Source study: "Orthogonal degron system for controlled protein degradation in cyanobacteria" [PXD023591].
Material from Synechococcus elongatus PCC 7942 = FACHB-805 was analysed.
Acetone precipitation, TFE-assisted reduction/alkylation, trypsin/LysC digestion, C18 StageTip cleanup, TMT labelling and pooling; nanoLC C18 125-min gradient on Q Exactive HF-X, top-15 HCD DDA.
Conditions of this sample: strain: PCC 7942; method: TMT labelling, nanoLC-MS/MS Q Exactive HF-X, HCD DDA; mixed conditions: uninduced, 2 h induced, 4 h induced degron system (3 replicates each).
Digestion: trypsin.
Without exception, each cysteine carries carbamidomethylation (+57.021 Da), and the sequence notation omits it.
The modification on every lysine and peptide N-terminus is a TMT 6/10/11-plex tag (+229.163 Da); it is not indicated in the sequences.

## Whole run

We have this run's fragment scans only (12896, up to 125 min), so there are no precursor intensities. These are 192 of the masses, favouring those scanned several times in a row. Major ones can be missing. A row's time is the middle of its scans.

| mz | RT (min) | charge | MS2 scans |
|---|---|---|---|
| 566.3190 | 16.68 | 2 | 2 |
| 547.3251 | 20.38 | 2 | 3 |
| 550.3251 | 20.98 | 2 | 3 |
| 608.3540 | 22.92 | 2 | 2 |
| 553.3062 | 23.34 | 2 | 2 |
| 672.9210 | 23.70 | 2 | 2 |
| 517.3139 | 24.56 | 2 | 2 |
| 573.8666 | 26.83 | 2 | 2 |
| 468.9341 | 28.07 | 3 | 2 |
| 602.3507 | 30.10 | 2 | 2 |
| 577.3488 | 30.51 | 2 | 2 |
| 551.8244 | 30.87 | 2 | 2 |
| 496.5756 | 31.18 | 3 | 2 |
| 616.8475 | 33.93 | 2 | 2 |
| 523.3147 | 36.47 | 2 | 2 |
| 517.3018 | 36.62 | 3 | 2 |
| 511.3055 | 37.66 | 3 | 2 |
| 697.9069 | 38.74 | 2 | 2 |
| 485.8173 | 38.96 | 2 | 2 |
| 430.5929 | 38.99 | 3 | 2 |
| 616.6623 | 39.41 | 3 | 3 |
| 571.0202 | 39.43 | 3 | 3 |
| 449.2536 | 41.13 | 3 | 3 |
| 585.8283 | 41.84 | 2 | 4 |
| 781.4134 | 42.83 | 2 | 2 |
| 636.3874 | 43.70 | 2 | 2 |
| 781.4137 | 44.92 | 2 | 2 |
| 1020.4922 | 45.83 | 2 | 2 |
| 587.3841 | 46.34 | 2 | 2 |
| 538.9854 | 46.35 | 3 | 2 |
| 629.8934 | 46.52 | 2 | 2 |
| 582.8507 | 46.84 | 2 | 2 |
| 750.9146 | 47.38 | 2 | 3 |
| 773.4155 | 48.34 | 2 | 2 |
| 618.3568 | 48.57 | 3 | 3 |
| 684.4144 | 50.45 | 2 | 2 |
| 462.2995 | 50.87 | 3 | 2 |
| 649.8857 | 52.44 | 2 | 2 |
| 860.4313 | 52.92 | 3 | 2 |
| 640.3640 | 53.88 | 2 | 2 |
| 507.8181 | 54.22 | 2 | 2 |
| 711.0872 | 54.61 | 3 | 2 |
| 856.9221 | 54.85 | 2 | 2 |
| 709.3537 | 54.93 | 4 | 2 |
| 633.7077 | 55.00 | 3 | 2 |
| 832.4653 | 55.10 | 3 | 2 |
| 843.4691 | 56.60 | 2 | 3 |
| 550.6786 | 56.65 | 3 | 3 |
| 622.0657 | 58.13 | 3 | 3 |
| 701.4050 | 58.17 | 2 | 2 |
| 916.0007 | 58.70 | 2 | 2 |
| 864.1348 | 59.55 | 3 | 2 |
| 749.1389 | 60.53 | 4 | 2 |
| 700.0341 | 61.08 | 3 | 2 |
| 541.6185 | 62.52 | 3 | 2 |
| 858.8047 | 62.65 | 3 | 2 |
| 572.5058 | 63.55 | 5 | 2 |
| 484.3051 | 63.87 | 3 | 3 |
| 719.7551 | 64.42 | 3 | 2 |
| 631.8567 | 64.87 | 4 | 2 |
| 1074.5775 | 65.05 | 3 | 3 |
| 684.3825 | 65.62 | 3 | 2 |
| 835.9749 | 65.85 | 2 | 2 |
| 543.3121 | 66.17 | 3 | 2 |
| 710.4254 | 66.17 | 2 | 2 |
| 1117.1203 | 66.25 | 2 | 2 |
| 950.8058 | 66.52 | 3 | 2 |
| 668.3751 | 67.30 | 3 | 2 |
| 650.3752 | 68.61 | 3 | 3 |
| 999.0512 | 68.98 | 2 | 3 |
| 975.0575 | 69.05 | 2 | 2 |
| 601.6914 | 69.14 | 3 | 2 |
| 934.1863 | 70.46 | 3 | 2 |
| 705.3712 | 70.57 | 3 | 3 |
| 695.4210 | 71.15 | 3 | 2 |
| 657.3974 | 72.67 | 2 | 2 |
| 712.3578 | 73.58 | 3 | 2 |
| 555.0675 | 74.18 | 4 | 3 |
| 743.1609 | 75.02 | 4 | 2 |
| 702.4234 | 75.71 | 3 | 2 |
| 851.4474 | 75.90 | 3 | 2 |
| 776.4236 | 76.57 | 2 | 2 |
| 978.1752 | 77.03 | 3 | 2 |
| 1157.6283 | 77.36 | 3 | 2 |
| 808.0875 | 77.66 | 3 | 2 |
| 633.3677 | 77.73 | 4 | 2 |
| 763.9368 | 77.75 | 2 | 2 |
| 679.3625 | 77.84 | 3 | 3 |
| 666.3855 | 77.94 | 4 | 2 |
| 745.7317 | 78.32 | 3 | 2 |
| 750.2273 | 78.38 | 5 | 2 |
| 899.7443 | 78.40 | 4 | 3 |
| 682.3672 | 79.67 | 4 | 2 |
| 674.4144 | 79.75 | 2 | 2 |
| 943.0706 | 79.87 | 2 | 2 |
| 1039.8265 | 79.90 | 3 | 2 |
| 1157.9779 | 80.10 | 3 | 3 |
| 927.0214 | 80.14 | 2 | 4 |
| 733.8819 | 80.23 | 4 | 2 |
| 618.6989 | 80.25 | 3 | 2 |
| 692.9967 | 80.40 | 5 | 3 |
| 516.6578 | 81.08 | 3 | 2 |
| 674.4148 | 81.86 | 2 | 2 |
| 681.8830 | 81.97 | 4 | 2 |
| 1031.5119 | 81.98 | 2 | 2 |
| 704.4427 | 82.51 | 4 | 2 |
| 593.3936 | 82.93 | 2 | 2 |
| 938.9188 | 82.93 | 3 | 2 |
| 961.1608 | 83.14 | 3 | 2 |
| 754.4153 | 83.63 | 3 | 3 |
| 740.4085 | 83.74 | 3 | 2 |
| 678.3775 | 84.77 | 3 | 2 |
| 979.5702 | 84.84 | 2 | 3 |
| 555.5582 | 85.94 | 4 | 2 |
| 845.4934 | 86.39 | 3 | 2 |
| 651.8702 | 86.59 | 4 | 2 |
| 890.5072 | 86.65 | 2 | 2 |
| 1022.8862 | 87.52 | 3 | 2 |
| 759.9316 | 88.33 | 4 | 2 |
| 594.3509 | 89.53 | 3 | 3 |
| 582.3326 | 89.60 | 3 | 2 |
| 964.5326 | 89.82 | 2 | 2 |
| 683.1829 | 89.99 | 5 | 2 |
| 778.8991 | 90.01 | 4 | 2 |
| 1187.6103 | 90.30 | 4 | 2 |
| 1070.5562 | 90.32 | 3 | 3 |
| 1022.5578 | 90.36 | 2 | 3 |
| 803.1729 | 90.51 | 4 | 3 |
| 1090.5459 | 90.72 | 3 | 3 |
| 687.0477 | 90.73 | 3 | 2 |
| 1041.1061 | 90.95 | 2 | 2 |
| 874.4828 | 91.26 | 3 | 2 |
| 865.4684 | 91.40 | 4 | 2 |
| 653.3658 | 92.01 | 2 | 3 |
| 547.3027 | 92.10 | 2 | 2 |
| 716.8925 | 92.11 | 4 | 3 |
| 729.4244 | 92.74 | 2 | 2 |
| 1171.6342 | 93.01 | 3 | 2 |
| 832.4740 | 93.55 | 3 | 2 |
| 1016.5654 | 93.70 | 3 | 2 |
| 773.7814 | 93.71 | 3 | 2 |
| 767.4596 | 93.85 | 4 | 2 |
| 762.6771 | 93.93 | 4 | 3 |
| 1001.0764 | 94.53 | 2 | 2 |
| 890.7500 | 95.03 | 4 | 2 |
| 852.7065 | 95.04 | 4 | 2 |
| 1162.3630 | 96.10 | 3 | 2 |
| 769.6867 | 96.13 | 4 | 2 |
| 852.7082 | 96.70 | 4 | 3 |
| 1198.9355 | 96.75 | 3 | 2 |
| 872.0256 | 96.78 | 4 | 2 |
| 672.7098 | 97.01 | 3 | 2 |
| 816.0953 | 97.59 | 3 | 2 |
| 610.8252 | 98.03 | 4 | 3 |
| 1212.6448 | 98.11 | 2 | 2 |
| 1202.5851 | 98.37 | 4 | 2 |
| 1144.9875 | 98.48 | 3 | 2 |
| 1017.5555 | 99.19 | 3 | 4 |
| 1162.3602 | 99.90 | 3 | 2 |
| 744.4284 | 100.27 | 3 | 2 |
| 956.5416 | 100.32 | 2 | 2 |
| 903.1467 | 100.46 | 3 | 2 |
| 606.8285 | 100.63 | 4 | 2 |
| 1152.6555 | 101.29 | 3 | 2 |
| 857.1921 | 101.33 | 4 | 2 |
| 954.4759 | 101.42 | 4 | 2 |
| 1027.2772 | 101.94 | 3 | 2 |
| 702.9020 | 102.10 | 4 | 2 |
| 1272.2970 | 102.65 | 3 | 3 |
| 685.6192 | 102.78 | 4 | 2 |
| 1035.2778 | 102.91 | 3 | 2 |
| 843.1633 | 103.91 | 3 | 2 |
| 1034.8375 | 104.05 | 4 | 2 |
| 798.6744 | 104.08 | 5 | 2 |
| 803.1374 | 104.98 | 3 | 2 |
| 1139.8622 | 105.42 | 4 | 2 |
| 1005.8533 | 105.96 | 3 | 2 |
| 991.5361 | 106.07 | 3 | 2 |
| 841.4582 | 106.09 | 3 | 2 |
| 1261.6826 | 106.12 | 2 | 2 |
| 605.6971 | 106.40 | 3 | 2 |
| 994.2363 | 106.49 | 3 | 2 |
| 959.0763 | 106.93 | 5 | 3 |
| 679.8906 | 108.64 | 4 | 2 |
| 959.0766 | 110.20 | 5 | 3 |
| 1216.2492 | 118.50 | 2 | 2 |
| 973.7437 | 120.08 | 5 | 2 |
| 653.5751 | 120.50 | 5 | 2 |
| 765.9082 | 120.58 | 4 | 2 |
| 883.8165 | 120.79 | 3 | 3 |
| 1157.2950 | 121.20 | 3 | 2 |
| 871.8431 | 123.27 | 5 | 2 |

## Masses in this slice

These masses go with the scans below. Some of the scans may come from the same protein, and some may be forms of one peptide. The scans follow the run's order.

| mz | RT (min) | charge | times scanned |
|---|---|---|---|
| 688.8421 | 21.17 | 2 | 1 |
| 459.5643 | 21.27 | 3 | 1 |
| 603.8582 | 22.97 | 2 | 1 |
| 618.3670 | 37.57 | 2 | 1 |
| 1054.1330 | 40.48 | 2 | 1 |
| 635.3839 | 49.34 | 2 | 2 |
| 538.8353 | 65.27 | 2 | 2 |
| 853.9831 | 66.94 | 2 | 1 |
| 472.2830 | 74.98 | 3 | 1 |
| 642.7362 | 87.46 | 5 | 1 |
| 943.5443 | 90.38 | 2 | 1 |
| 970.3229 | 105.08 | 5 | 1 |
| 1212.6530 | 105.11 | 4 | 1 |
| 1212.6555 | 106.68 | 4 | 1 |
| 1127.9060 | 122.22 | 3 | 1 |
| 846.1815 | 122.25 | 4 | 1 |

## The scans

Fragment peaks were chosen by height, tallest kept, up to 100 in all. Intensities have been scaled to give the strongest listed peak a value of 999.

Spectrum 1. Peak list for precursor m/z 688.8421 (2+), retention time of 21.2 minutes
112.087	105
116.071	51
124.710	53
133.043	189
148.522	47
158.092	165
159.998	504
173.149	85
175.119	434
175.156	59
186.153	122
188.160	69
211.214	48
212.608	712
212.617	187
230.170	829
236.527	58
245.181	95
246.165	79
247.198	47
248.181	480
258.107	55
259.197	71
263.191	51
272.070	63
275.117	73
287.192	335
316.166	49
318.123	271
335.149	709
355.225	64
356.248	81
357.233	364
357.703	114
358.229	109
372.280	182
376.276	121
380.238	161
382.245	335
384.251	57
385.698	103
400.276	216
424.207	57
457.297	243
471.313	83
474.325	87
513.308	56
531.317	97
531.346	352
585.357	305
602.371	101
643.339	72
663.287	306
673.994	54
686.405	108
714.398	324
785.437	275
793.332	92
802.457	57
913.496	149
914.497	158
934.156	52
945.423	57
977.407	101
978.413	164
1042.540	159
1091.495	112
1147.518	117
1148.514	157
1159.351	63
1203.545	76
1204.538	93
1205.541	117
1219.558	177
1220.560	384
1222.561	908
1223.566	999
Marked peaks: 175.119 = y1 +R, 335.149 = y2 +C, 663.287 = y5 +AQE, 977.407 = y8 +GQE, 287.192 = b1 +G, 400.276 = b2 +L, 457.297 = b3 +G, 585.357 = b4 +Q, 714.398 = b5 +E, 785.437 = b6 +A, 913.496 = b7 +Q, 1042.540 = b8 +E, 158.092 = y1-NH3, 318.123 = y2-NH3, 259.197 = a1, 372.280 = a2, 686.405 = a5, 112.087 = imm R-NH3, 133.043 = imm C(cam), 230.170 = cleaved tag, 914.497 = b7 13C
Best match: GLGQEAQECR
ID confidence: near certain
Source protein: Phycobiliprotein ApcE (apcE, P28035)

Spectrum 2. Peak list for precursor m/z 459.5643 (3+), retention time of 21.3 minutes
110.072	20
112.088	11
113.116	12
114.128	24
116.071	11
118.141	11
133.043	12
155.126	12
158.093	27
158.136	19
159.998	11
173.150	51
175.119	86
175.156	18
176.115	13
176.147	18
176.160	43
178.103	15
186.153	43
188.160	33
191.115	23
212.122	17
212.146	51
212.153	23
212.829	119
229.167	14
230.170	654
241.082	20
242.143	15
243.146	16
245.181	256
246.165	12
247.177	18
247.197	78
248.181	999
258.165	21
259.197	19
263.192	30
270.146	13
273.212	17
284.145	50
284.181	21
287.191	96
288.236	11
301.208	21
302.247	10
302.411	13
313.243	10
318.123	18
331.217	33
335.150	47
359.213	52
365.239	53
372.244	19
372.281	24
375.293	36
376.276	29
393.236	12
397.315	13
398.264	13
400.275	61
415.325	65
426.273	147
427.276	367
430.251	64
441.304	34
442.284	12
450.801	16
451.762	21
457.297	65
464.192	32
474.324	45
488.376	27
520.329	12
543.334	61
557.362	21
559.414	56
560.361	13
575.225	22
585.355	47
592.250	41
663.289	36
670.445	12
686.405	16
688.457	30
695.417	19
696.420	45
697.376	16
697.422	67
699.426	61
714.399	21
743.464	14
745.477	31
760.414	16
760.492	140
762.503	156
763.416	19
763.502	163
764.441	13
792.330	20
The same neutral mass as scan 1, at another charge and at about the same time. Shared peaks include that scan's b1, b2, b3, b4, b5, y1, y2 and y5.
Marked peaks: 175.119 = y1 +R, 335.150 = y2 +C, 464.192 = y3 +E, 592.250 = y4 +Q, 663.289 = y5 +A, 792.330 = y6 +E, 287.191 = b1 +G, 400.275 = b2 +L, 457.297 = b3 +G, 585.355 = b4 +Q, 714.399 = b5 +E, 158.093 = y1-NH3, 318.123 = y2-NH3, 575.225 = y4-NH3, 697.376 = b5-NH3, 259.197 = a1, 372.281 = a2, 557.362 = a4, 686.405 = a5, 112.088 = imm R-NH3, 133.043 = imm C(cam), 230.170 = cleaved tag
Best match: GLGQEAQECR
ID confidence: very likely
Source protein: Phycobiliprotein ApcE (apcE, P28035)

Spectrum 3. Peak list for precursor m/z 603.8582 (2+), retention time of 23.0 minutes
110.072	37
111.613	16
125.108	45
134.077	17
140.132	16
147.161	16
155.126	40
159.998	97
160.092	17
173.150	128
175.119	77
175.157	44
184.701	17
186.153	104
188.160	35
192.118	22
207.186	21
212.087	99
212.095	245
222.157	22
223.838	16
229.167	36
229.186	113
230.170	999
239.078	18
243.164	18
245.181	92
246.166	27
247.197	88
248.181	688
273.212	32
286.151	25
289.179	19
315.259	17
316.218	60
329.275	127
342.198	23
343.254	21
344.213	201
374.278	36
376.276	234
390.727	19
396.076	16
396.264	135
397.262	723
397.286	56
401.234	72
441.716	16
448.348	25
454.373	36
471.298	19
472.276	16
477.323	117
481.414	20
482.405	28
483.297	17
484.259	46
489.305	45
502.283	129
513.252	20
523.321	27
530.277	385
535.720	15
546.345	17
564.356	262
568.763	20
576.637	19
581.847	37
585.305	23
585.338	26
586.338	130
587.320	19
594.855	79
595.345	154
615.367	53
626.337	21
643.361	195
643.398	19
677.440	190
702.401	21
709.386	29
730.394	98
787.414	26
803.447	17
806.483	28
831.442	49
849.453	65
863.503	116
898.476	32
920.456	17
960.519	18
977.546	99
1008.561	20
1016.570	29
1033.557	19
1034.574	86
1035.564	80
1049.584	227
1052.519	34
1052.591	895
Marked peaks: 376.276 = y1 +K, 477.323 = y2 +T, 564.356 = y3 +S, 677.440 = y4 +I, 806.483 = y5 +E, 863.503 = y6 +G, 344.213 = b1 +N, 401.234 = b2 +G, 530.277 = b3 +E, 643.361 = b4 +I, 730.394 = b5 +S, 831.442 = b6 +T, 546.345 = y3-H2O, 513.252 = b3-NH3, 626.337 = b4-NH3, 316.218 = a1, 502.283 = a3, 615.367 = a4, 702.401 = a5, 803.447 = a6, 594.855 = precursor-H2O++, 595.345 = precursor-NH3++, 230.170 = cleaved tag
Best match: NGEISTK
ID confidence: near certain
Source protein: Phycobiliprotein ApcE (apcE, P28035)

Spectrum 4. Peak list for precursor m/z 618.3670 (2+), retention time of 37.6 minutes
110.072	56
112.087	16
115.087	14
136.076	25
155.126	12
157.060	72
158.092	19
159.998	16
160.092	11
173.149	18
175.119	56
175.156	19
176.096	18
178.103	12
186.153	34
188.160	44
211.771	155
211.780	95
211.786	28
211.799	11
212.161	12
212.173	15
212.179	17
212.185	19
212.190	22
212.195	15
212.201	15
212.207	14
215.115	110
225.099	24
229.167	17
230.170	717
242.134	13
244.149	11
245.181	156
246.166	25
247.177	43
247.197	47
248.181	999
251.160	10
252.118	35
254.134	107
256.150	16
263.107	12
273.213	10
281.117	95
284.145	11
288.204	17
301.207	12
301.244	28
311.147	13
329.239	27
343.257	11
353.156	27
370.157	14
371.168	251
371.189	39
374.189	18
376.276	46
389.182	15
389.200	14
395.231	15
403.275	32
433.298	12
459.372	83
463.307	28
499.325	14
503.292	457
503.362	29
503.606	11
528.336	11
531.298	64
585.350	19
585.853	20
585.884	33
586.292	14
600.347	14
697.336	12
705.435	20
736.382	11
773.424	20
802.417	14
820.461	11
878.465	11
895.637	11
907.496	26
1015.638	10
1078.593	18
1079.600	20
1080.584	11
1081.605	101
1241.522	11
Marked peaks: 376.276 = y1 +K, 463.307 = y2 +S, 705.435 = y4 +LE, 820.461 = y5 +D, 907.496 = y6 +S, 329.239 = b1 +V, 531.298 = b3 +SD, 773.424 = b5 +LE, 301.244 = a1, 230.170 = cleaved tag
Best match: VSDLESK
ID confidence: very likely
Source protein: Phycobiliprotein ApcE (apcE, P28035)

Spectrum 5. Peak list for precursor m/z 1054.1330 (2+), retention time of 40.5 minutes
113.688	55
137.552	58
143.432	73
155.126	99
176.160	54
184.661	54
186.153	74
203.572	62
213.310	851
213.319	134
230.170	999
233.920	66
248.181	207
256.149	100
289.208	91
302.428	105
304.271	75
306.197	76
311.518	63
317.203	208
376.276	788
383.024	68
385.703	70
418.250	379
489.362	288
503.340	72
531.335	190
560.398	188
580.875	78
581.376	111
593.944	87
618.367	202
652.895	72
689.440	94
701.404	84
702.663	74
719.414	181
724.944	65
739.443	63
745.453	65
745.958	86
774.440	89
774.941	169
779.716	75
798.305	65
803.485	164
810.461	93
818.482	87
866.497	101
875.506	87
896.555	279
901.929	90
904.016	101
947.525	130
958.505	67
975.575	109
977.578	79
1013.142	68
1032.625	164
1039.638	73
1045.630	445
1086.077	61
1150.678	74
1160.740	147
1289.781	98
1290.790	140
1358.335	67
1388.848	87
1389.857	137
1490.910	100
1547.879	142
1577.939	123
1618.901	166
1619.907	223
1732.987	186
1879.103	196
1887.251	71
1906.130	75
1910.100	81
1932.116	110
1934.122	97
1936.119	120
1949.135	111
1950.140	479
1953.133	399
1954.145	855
Marked peaks: 376.276 = y1 +K, 489.362 = y2 +I, 560.398 = y3 +A, 689.440 = y4 +E, 803.485 = y5 +N, 1160.740 = y6 +K, 580.875 = y6++, 1289.781 = y7 +E, 1388.848 = y8 +V, 745.453 = y9++ +T, 317.203 = b1 +S, 418.250 = b2 +T, 531.335 = b3 +L, 618.367 = b4 +S, 719.414 = b5 +T, 818.482 = b6 +V, 947.525 = b7 +E, 652.895 = b8++ +K, 1547.879 = b10 +NE, 774.440 = b10++, 1618.901 = b11 +A, 866.497 = b12++ +I, 701.404 = b5-H2O, 289.208 = a1, 503.340 = a3, 1045.630 = precursor-NH3++, 230.170 = cleaved tag, 581.376 = y6++ 13C, 745.958 = y9++ 13C, 1290.790 = y7 13C, 1389.857 = y8 13C, 1619.907 = b11 13C
Best match: STLSTVEKNEAIK
ID confidence: near certain
Source protein: Phycobiliprotein ApcE (apcE, P28035)

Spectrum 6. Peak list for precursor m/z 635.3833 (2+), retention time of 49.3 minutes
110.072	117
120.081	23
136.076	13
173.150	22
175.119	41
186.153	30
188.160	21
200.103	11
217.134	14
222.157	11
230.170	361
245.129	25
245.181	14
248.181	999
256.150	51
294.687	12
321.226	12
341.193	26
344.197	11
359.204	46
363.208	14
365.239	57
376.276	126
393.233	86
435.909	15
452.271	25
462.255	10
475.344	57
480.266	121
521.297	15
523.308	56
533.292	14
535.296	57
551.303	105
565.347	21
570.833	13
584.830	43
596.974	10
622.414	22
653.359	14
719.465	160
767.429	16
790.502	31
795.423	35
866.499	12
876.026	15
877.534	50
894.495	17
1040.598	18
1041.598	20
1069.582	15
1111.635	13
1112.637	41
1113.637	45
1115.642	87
Marked peaks: 376.276 = y1 +K, 475.344 = y2 +V, 622.414 = y3 +F, 719.465 = y4 +P, 790.502 = y5 +A, 877.534 = y6 +S, 393.233 = b1 +Y, 480.266 = b2 +S, 551.303 = b3 +A, 795.423 = b5 +PF, 894.495 = b6 +V, 462.255 = b2-H2O, 533.292 = b3-H2O, 365.239 = a1, 452.271 = a2, 523.308 = a3, 767.429 = a5, 866.499 = a6, 344.197 = int PFV, 120.081 = imm F, 136.076 = imm Y, 230.170 = cleaved tag
Best match: YSAPFVK
ID confidence: near certain
Source protein: Phycobiliprotein ApcE (apcE, P28035)

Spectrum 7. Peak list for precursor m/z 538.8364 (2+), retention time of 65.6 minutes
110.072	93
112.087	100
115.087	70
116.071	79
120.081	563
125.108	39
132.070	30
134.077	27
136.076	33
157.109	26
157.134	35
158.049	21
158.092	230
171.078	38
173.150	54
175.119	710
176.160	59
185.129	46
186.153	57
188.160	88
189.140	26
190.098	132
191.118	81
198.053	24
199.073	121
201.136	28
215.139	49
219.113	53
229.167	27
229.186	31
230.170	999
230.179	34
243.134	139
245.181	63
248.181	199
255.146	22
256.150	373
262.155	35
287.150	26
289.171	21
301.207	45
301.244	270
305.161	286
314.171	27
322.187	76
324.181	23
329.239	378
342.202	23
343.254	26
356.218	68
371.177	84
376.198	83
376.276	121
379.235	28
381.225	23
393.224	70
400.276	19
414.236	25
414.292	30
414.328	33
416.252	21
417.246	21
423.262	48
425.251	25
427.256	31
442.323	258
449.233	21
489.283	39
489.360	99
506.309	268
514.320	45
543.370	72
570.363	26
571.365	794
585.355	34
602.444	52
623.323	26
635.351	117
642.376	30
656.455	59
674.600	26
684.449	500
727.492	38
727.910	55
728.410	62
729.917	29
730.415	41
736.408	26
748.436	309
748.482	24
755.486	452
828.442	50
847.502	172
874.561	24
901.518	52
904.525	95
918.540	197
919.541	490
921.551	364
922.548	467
Marked peaks: 175.119 = y1 +R, 322.187 = y2 +F, 393.224 = y3 +A, 506.309 = y4 +L, 635.351 = y5 +E, 748.436 = y6 +I, 329.239 = b1 +V, 442.323 = b2 +I, 571.365 = b3 +E, 684.449 = b4 +L, 755.486 = b5 +A, 157.109 = y1-H2O, 158.092 = y1-NH3, 305.161 = y2-NH3, 376.198 = y3-NH3, 489.283 = y4-NH3, 301.244 = a1, 414.328 = a2, 543.370 = a3, 656.455 = a4, 727.492 = a5, 157.134 = int LA-CO, 185.129 = int LA, 191.118 = int AF-CO, 215.139 = int IE-CO, 219.113 = int AF, 243.134 = int IE, 314.171 = int ELA, 356.218 = int IEL, 427.256 = int IELA, 112.087 = imm R-NH3, 120.081 = imm F, 230.170 = cleaved tag
Best match: VIELAFR
ID confidence: near certain
Source protein: Phycobiliprotein ApcE (apcE, P28035)

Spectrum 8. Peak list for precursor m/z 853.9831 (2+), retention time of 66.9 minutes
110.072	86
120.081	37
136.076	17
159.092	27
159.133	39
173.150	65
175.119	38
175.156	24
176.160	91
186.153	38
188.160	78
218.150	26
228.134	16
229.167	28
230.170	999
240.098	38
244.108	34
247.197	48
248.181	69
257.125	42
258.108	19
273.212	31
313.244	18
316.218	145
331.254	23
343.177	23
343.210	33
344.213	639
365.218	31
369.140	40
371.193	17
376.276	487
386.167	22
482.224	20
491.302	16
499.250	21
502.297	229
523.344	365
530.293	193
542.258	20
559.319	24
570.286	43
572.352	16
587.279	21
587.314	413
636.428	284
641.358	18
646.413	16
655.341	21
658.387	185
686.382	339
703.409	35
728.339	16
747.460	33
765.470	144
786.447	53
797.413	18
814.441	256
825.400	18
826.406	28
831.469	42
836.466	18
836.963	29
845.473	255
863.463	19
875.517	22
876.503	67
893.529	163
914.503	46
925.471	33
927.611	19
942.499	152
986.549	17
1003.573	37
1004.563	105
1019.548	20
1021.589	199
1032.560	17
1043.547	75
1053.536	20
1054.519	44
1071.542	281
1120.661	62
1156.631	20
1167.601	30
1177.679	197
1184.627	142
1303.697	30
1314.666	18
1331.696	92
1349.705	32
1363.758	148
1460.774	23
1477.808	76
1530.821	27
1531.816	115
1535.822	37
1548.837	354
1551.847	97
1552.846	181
Marked peaks: 376.276 = y1 +K, 523.344 = y2 +F, 636.428 = y3 +L, 765.470 = y4 +E, 893.529 = y5 +Q, 1021.589 = y6 +Q, 1120.661 = y7 +V, 1177.679 = y8 +G, 1363.758 = y9 +W, 344.213 = b1 +N, 530.293 = b2 +W, 587.314 = b3 +G, 686.382 = b4 +V, 814.441 = b5 +Q, 942.499 = b6 +Q, 1071.542 = b7 +E, 1184.627 = b8 +L, 1331.696 = b9 +F, 747.460 = y4-H2O, 875.517 = y5-H2O, 876.503 = y5-NH3, 1003.573 = y6-H2O, 1004.563 = y6-NH3, 570.286 = b3-NH3, 797.413 = b5-NH3, 925.471 = b6-NH3, 1053.536 = b7-H2O, 1054.519 = b7-NH3, 1167.601 = b8-NH3, 1314.666 = b9-NH3, 316.218 = a1, 502.297 = a2, 559.319 = a3, 658.387 = a4, 786.447 = a5, 914.503 = a6, 1043.547 = a7, 1156.631 = a8, 1303.697 = a9, 845.473 = precursor-NH3++, 228.134 = int VQ, 240.098 = int QE-H2O, 244.108 = int WG, 257.125 = int QQ, 258.108 = int QE, 343.177 = int WGV, 371.193 = int QEL, 386.167 = int QQE, 499.250 = int QQEL, 120.081 = imm F, 159.092 = imm W, 230.170 = cleaved tag
Best match: NWGVQQELFK
ID confidence: near certain
Source protein: Phycobiliprotein ApcE (apcE, P28035)

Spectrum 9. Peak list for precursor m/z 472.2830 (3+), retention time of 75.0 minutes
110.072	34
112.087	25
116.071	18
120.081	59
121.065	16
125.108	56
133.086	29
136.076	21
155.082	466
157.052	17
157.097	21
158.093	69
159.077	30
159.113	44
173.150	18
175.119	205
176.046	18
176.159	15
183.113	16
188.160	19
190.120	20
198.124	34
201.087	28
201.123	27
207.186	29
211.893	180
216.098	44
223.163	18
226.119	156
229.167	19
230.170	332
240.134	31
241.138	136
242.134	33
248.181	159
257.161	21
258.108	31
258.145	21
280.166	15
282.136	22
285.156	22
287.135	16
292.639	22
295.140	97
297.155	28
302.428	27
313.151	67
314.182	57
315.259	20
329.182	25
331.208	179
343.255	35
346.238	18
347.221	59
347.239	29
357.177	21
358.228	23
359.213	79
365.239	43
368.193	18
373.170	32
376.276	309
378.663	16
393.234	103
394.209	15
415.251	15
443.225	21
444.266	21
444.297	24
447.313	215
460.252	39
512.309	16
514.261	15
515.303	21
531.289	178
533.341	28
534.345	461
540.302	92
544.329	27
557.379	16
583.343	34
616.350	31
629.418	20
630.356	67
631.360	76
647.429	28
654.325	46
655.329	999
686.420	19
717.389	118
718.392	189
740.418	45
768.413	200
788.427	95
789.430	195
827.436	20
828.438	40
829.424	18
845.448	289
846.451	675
Marked peaks: 376.276 = y1 +K, 447.313 = y2 +A, 534.345 = y3 +S, 647.429 = y4 +L, 393.234 = b1 +Y, 540.302 = b2 +F, 655.329 = b3 +D, 768.413 = b4 +L, 629.418 = y4-H2O, 365.239 = a1, 512.309 = a2, 740.418 = a4, 120.081 = imm F, 136.076 = imm Y, 230.170 = cleaved tag
Best match: YFDLLSAK
ID confidence: near certain
Source protein: Phycobiliprotein ApcE (apcE, P28035)

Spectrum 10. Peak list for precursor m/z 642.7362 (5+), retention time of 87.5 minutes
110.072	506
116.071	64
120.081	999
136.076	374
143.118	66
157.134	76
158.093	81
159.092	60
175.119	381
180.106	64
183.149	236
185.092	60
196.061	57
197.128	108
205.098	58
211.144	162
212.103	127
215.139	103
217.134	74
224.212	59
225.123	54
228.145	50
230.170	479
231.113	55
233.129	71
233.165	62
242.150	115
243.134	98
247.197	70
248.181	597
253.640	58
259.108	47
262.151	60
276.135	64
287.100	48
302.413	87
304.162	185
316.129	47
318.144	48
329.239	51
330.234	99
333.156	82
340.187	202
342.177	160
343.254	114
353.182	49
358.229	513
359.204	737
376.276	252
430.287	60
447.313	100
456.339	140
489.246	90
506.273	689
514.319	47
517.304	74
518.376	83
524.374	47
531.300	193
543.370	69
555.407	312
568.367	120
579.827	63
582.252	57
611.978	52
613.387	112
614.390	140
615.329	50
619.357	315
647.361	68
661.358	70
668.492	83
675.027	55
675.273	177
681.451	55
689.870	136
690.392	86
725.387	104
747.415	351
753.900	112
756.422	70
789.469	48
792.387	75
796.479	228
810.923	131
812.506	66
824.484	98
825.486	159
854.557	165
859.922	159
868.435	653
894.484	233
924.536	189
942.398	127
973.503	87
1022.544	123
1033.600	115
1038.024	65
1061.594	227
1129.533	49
Marked peaks: 175.119 = y1 +R, 262.151 = y2 +S, 359.204 = y3 +P, 180.106 = y3++, 506.273 = y4 +F, 253.640 = y4++, 619.357 = y5 +I, 690.392 = y6 +A, 747.415 = y7 +G, 894.484 = y8 +F, 1022.544 = y9 +Q, 358.229 = b1 +Q, 568.367 = b3 +PL, 681.451 = b4 +L, 796.479 = b5 +D, 924.536 = b6 +Q, 1061.594 = b7 +H, 531.300 = b7++, 579.827 = b8++ +P, 661.358 = b9++ +Y, 689.870 = b10++ +G, 725.387 = b11++ +A, 753.900 = b12++ +G, 810.923 = b13++ +N, 868.435 = b14++ +D, 973.503 = b16++ +PL, 1038.024 = b17++ +E, 158.093 = y1-NH3, 342.177 = y3-NH3, 489.246 = y4-NH3, 859.922 = b14-NH3++, 330.234 = a1, 1033.600 = a7, 183.149 = int PL-CO, 185.092 = int PS, 205.098 = int FG, 211.144 = int PL, 215.139 = int LE-CO, 225.123 = int LE-H2O, 242.150 = int IQ, 243.134 = int LE, 276.135 = int QF, 287.100 = int GND, 318.144 = int PYG, 333.156 = int QFG, 340.187 = int PLE, 110.072 = imm H, 120.081 = imm F, 136.076 = imm Y, 230.170 = cleaved tag
Best match: QPLLDQHPYGAGNDPLEIQFGAIFPSR
ID confidence: near certain
Source protein: Phycobiliprotein ApcE (apcE, P28035)

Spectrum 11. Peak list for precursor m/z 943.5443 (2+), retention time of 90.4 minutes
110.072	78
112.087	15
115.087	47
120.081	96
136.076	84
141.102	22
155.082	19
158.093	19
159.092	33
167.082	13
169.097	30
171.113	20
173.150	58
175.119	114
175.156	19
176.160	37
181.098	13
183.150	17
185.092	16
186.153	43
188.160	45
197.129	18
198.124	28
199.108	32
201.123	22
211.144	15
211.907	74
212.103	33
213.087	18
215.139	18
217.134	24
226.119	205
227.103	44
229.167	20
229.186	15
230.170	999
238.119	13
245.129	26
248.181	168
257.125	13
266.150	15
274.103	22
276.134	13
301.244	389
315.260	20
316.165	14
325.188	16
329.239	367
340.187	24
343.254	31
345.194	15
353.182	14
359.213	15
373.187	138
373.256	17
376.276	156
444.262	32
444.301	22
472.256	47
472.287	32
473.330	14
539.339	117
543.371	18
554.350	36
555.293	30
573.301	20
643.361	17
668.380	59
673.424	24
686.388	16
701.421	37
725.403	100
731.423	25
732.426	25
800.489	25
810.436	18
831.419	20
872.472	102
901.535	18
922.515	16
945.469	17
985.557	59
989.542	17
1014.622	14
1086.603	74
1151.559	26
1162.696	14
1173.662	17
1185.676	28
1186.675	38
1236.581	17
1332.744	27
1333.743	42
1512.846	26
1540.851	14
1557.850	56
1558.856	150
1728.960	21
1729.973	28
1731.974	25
Marked peaks: 376.276 = y1 +K, 539.339 = y2 +Y, 668.380 = y3 +E, 725.403 = y4 +G, 872.472 = y5 +F, 985.557 = y6 +L, 1086.603 = y7 +T, 1185.676 = y8 +V, 1332.744 = y9 +F, 1557.850 = y11 +PQ, 329.239 = b1 +V, 554.350 = b3 +PQ, 701.421 = b4 +F, 800.489 = b5 +V, 901.535 = b6 +T, 1014.622 = b7 +L, 301.244 = a1, 673.424 = a4, 373.187 = int PQF, 472.256 = int PQFV, 573.301 = int PQFVT, 686.388 = int PQFVTL, 120.081 = imm F, 136.076 = imm Y, 230.170 = cleaved tag, 1186.675 = y8 13C, 1333.743 = y9 13C
Best match: VPQFVTLFGEYK
ID confidence: near certain
Source protein: Phycobiliprotein ApcE (apcE, P28035)

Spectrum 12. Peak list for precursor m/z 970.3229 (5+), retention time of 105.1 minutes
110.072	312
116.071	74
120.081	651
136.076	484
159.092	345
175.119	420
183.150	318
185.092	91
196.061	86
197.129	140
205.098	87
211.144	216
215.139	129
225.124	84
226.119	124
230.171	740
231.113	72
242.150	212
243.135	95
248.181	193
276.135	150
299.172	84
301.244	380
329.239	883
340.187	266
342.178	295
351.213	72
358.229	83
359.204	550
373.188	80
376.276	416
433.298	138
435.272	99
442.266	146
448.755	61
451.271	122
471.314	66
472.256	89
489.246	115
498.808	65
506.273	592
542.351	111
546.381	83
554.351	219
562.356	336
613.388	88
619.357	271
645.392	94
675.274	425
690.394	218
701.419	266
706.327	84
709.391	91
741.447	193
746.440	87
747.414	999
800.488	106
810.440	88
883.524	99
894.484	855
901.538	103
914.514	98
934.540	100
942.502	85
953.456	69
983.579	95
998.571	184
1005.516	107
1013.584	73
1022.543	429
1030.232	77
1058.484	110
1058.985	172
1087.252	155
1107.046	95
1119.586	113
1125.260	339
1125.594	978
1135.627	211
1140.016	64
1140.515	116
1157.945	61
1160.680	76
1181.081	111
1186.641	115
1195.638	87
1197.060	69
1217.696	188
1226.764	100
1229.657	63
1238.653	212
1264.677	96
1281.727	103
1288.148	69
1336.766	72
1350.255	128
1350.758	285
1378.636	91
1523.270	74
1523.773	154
Against scan 10, this peptide measures about 1637.93 Da heavier. Shared peaks include that scan's y1, y3, y4, y5, y6, y7, y8 and y9. Moved by the same mass, divided by the ion's charge: that scan's b7++ to 1350.255 (b19++ here).
Marked peaks: 175.119 = y1 +R, 359.204 = y3 +PS, 506.273 = y4 +F, 619.357 = y5 +I, 690.394 = y6 +A, 747.414 = y7 +G, 894.484 = y8 +F, 1022.543 = y9 +Q, 1135.627 = y10 +I, 1264.677 = y11 +E, 329.239 = b1 +V, 554.351 = b3 +PQ, 701.419 = b4 +F, 800.488 = b5 +V, 901.538 = b6 +T, 934.540 = b12++, 998.571 = b13++ +Q, 1217.696 = b17++, 1281.727 = b18++ +Q, 1350.255 = b19++ +H, 1125.260 = b26+++, 342.178 = y3-NH3, 489.246 = y4-NH3, 1005.516 = y9-NH3, 883.524 = b6-H2O, 301.244 = a1, 183.150 = int PL-CO, 185.092 = int PS, 197.129 = int TL-H2O, 205.098 = int FG, 211.144 = int PL, 215.139 = int TL, 225.124 = int LE-H2O, 226.119 = int PQ, 242.150 = int IQ, 243.135 = int LE, 276.135 = int QF, 340.187 = int PLE, 373.188 = int PQF, 472.256 = int PQFV, 746.440 = int YKQP, 110.072 = imm H, 120.081 = imm F, 136.076 = imm Y, 230.171 = cleaved tag, 1125.594 = b26+++ 13C, 1350.758 = b19++ 13C
Best match: VPQFVTLFGEYKQPLLDQHPYGAGNDPLEIQFGAIFPSR
ID confidence: near certain
Source protein: Phycobiliprotein ApcE (apcE, P28035)

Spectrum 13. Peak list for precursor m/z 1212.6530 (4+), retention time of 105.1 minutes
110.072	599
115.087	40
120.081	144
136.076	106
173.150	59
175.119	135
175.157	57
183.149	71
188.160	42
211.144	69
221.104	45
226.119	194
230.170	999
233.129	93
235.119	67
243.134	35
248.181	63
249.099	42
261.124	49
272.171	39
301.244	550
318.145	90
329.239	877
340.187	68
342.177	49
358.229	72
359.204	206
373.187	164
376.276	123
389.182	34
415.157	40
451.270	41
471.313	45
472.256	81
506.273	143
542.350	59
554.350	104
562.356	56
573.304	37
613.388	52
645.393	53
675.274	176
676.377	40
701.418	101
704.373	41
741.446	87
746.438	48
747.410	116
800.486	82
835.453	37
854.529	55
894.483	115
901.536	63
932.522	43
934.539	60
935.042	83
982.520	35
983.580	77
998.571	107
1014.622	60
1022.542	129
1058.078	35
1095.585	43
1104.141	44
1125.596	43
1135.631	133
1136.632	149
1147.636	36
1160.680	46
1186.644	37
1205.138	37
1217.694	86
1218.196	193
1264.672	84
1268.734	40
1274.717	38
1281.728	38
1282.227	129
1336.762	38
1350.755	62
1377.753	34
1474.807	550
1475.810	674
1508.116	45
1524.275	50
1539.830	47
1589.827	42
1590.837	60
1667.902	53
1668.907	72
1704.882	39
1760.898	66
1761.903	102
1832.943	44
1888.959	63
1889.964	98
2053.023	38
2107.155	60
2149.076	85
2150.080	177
The same neutral mass as scan 12, in a different charge state and at about the same time. Shared peaks include scan 12's y1, y3, y4, y7, y8, y9, y10 and y11.
Marked peaks: 175.119 = y1 +R, 359.204 = y3 +PS, 506.273 = y4 +F, 747.410 = y7 +GAI, 894.483 = y8 +F, 1022.542 = y9 +Q, 1135.631 = y10 +I, 1264.672 = y11 +E, 1377.753 = y12 +L, 1474.807 = y13 +P, 1589.827 = y14 +D, 1760.898 = y16 +GN, 1888.959 = y18 +GA, 2149.076 = y20 +PY, 329.239 = b1 +V, 554.350 = b3 +PQ, 701.418 = b4 +F, 800.486 = b5 +V, 901.536 = b6 +T, 1014.622 = b7 +L, 934.539 = b12++, 998.571 = b13++ +Q, 1217.694 = b17++, 1281.728 = b18++ +Q, 342.177 = y3-NH3, 301.244 = a1, 183.149 = int PL-CO, 211.144 = int PL, 226.119 = int PQ, 233.129 = int PY-CO, 235.119 = int HP, 243.134 = int LE, 261.124 = int PY, 318.145 = int PYG, 340.187 = int PLE, 373.187 = int PQF, 389.182 = int PYGA, 472.256 = int PQFV, 573.304 = int PQFVT, 704.373 = int PLLDQH, 746.438 = int YKQP, 110.072 = imm H, 120.081 = imm F, 136.076 = imm Y, 230.170 = cleaved tag, 935.042 = b12++ 13C, 1136.632 = y10 13C, 1218.196 = b17++ 13C, 1475.810 = y13 13C, 1590.837 = y14 13C, 1761.903 = y16 13C, 1889.964 = y18 13C, 2150.080 = y20 13C
Best match: VPQFVTLFGEYKQPLLDQHPYGAGNDPLEIQFGAIFPSR
ID confidence: near certain
Source protein: Phycobiliprotein ApcE (apcE, P28035)
Probably co-isolated: QIAAQIEYM[+15.9949]IEQGFHPLIEFNEHSNPEEFYWTM[+15.9949]WK (4+), giving 376.276 = y1, 471.313 = b2, 542.350 = b3, 562.356 = y2, 613.388 = b4, 741.446 = b5, 854.529 = b6, 983.580 = b7

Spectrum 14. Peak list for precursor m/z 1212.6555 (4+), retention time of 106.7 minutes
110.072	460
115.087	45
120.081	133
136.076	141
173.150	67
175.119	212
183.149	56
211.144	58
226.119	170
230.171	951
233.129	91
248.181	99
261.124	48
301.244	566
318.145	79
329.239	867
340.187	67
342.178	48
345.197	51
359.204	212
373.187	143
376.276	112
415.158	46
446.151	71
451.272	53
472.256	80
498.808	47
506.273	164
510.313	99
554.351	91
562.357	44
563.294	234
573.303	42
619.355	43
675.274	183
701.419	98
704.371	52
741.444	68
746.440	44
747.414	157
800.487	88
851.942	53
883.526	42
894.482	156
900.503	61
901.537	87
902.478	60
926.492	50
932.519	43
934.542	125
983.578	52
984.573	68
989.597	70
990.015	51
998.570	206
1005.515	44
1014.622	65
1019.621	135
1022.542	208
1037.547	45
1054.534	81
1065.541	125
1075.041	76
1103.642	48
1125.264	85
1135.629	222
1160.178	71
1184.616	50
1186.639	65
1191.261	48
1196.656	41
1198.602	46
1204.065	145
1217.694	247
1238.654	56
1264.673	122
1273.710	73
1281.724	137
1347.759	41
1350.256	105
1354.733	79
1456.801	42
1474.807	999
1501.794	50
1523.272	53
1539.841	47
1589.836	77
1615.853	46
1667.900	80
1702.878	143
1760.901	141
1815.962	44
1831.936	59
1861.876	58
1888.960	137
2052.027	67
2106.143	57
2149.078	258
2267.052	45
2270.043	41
Same precursor as scan 13, but 2 min later. The peaks in common include scan 13's y9, y10, y11, y13, y14, y16, y18 and y20.
Marked peaks: 175.119 = y1 +R, 359.204 = y3 +PS, 506.273 = y4 +F, 619.355 = y5 +I, 747.414 = y7 +GA, 894.482 = y8 +F, 1022.542 = y9 +Q, 1135.629 = y10 +I, 1264.673 = y11 +E, 1474.807 = y13 +PL, 1589.836 = y14 +D, 1760.901 = y16 +GN, 1831.936 = y17 +A, 1888.960 = y18 +G, 2052.027 = y19 +Y, 2149.078 = y20 +P, 1075.041 = y20++, 329.239 = b1 +V, 554.351 = b3 +PQ, 701.419 = b4 +F, 800.487 = b5 +V, 901.537 = b6 +T, 1014.622 = b7 +L, 1347.759 = b10 +FGE, 934.542 = b12++ +YK, 998.570 = b13++ +Q, 1103.642 = b15++ +PL, 1160.178 = b16++ +L, 1217.694 = b17++ +D, 1281.724 = b18++ +Q, 1350.256 = b19++ +H, 900.503 = b19+++, 1125.264 = b26+++, 342.178 = y3-NH3, 1005.515 = y9-NH3, 1456.801 = y13-H2O, 1198.602 = y22-H2O++, 883.526 = b6-H2O, 301.244 = a1, 183.149 = int PL-CO, 211.144 = int PL, 226.119 = int PQ, 233.129 = int PY-CO, 261.124 = int PY, 318.145 = int PYG, 340.187 = int PLE, 373.187 = int PQF, 472.256 = int PQFV, 573.303 = int PQFVT, 704.371 = int PLLDQH, 746.440 = int YKQP, 110.072 = imm H, 120.081 = imm F, 136.076 = imm Y, 230.171 = cleaved tag
Best match: VPQFVTLFGEYKQPLLDQHPYGAGNDPLEIQFGAIFPSR
ID confidence: near certain
Source protein: Phycobiliprotein ApcE (apcE, P28035)

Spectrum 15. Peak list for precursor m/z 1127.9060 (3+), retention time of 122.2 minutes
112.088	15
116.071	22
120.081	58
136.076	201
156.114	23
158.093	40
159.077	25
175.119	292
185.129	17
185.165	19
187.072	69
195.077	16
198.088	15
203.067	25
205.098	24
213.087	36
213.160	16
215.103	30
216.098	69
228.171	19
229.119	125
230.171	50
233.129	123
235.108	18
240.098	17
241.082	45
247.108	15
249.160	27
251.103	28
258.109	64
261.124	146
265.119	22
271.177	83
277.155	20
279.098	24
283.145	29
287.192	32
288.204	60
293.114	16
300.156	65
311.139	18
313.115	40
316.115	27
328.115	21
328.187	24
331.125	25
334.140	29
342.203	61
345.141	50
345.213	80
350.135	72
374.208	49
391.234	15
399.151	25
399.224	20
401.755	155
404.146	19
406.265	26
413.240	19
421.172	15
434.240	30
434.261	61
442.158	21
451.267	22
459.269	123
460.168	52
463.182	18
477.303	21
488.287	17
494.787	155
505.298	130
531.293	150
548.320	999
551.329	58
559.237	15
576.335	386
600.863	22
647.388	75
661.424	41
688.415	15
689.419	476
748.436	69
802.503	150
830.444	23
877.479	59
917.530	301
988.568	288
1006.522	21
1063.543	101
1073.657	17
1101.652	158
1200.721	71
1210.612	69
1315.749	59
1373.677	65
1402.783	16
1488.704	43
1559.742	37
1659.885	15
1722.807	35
Marked peaks: 175.119 = y1 +R, 288.204 = y2 +L, 451.267 = y3 +Y, 548.320 = y4 +P, 647.388 = y5 +V, 748.436 = y6 +T, 877.479 = y7 +E, 1006.522 = y8 +E, 1063.543 = y9 +G, 1210.612 = y10 +F, 1373.677 = y11 +Y, 1488.704 = y12 +D, 1559.742 = y13 +A, 1722.807 = y14 +Y, 287.192 = b1 +G, 434.261 = b2 +F, 505.298 = b3 +A, 576.335 = b4 +A, 689.419 = b5 +L, 802.503 = b6 +I, 917.530 = b7 +D, 988.568 = b8 +A, 1101.652 = b9 +L, 1200.721 = b10 +V, 1315.749 = b11 +D, 1402.783 = b12 +S, 1659.885 = b14 +QE, 158.093 = y1-NH3, 271.177 = y2-NH3, 434.240 = y3-NH3, 531.293 = y4-NH3, 406.265 = a2, 477.303 = a3, 661.424 = a5, 1073.657 = a9, 159.077 = int DA-CO, 185.129 = int AL, 185.165 = int LV-CO, 187.072 = int DA, 198.088 = int SQ-H2O, 203.067 = int DS, 205.098 = int FG, 213.160 = int LV, 215.103 = int VD, 216.098 = int SQ, 229.119 = int ID, 233.129 = int PY-CO, 235.108 = int YA, 240.098 = int QE-H2O, 249.160 = int YL-CO, 251.103 = int DY-CO, 258.109 = int QE, 261.124 = int PY, 265.119 = int EY-CO, 277.155 = int YL, 279.098 = int DY, 283.145 = int YF-CO, 293.114 = int EY, 300.156 = int IDA, 311.139 = int YF, 313.115 = int DSQ-H2O, 316.115 = int GEE, 328.187 = int LVD, 331.125 = int DSQ, 334.140 = int FGE, 342.203 = int LID, 345.141 = int SQE, 350.135 = int YAD, 374.208 = int PYL, 399.224 = int DALV, 413.240 = int ALID, 421.172 = int QEY, 460.168 = int DSQE, 463.182 = int FGEE, 112.088 = imm R-NH3, 120.081 = imm F, 136.076 = imm Y, 230.171 = cleaved tag
Best match: GFAALIDALVDSQEYADYFGEETVPYLR
ID confidence: very likely
Source protein: Phycobiliprotein ApcE (apcE, P28035)

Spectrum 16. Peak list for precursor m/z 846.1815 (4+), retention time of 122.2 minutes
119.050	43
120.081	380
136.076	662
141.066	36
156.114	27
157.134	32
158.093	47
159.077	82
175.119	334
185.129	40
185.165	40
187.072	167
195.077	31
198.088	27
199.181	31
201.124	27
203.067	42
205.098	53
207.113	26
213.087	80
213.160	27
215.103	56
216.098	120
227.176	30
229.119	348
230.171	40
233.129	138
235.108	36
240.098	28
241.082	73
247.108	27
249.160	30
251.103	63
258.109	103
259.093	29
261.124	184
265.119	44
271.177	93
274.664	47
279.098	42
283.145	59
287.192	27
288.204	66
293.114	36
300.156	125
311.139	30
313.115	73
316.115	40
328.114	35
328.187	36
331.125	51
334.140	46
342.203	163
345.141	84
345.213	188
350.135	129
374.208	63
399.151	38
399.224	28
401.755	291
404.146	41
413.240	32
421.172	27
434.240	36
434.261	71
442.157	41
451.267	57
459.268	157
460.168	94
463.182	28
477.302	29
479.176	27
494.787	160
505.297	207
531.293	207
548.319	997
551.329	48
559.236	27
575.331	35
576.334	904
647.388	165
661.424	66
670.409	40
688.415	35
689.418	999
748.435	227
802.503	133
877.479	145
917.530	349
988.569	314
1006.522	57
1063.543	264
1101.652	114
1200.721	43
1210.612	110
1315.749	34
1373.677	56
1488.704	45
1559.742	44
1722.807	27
The same neutral mass as scan 15, at another charge and at about the same time. The peaks in common include scan 15's y7, y8, y9, y10, y11, y12, y13 and y14.
Marked peaks: 175.119 = y1 +R, 288.204 = y2 +L, 451.267 = y3 +Y, 548.319 = y4 +P, 274.664 = y4++, 647.388 = y5 +V, 748.435 = y6 +T, 877.479 = y7 +E, 1006.522 = y8 +E, 1063.543 = y9 +G, 1210.612 = y10 +F, 1373.677 = y11 +Y, 1488.704 = y12 +D, 1559.742 = y13 +A, 1722.807 = y14 +Y, 287.192 = b1 +G, 434.261 = b2 +F, 505.297 = b3 +A, 576.334 = b4 +A, 689.418 = b5 +L, 802.503 = b6 +I, 917.530 = b7 +D, 988.569 = b8 +A, 1101.652 = b9 +L, 1200.721 = b10 +V, 1315.749 = b11 +D, 158.093 = y1-NH3, 271.177 = y2-NH3, 434.240 = y3-NH3, 531.293 = y4-NH3, 477.302 = a3, 661.424 = a5, 157.134 = int AL-CO, 159.077 = int DA-CO, 185.129 = int AL, 185.165 = int LV-CO, 187.072 = int DA, 198.088 = int SQ-H2O, 199.181 = int LI-CO, 201.124 = int TV, 203.067 = int DS, 205.098 = int FG, 207.113 = int YA-CO, 213.160 = int LV, 215.103 = int VD, 216.098 = int SQ, 227.176 = int LI, 229.119 = int ID, 233.129 = int PY-CO, 235.108 = int YA, 240.098 = int QE-H2O, 241.082 = int EE-H2O, 251.103 = int DY-CO, 258.109 = int QE, 259.093 = int EE, 261.124 = int PY, 265.119 = int EY-CO, 279.098 = int DY, 283.145 = int YF-CO, 293.114 = int EY, 300.156 = int IDA, 311.139 = int YF, 313.115 = int DSQ-H2O, 316.115 = int GEE, 328.187 = int LVD, 331.125 = int DSQ, 334.140 = int FGE, 342.203 = int LID, 345.141 = int SQE, 350.135 = int YAD, 374.208 = int PYL, 399.224 = int DALV, 413.240 = int ALID, 421.172 = int QEY, 460.168 = int DSQE, 463.182 = int FGEE, 479.176 = int EYAD, 120.081 = imm F, 136.076 = imm Y, 230.171 = cleaved tag
Best match: GFAALIDALVDSQEYADYFGEETVPYLR
ID confidence: very likely
Source protein: Phycobiliprotein ApcE (apcE, P28035)

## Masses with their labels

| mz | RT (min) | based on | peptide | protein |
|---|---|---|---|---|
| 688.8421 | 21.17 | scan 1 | GLGQEAQECR | apcE |
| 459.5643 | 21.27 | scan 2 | GLGQEAQECR | apcE |
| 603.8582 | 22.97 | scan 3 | NGEISTK | apcE |
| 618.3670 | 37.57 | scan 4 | VSDLESK | apcE |
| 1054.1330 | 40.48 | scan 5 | STLSTVEKNEAIK | apcE |
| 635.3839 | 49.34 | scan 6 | YSAPFVK | apcE |
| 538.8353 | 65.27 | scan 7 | VIELAFR | apcE |
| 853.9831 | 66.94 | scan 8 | NWGVQQELFK | apcE |
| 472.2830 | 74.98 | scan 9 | YFDLLSAK | apcE |
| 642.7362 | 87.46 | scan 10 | QPLLDQHPYGAGNDPLEIQFGAIFPSR | apcE |
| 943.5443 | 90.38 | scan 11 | VPQFVTLFGEYK | apcE |
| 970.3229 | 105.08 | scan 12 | VPQFVTLFGEYKQPLLDQHPYGAGNDPLEIQFGAIFPSR | apcE |
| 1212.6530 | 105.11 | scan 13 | VPQFVTLFGEYKQPLLDQHPYGAGNDPLEIQFGAIFPSR | apcE |
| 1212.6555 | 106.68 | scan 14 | VPQFVTLFGEYKQPLLDQHPYGAGNDPLEIQFGAIFPSR | apcE |
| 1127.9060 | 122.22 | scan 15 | GFAALIDALVDSQEYADYFGEETVPYLR | apcE |
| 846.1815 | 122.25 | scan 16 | GFAALIDALVDSQEYADYFGEETVPYLR | apcE |

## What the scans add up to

- Scans 1, 2, 3, 4, 5, 6, 7, 8, 9, 10, 11, 12, 13, 14, 15 and 16: 12 peptides of Phycobiliprotein ApcE (apcE, P28035). These scans cover residues 277-289, 308-314, 317-323, 348-354 and 370-471 of its 705 residues.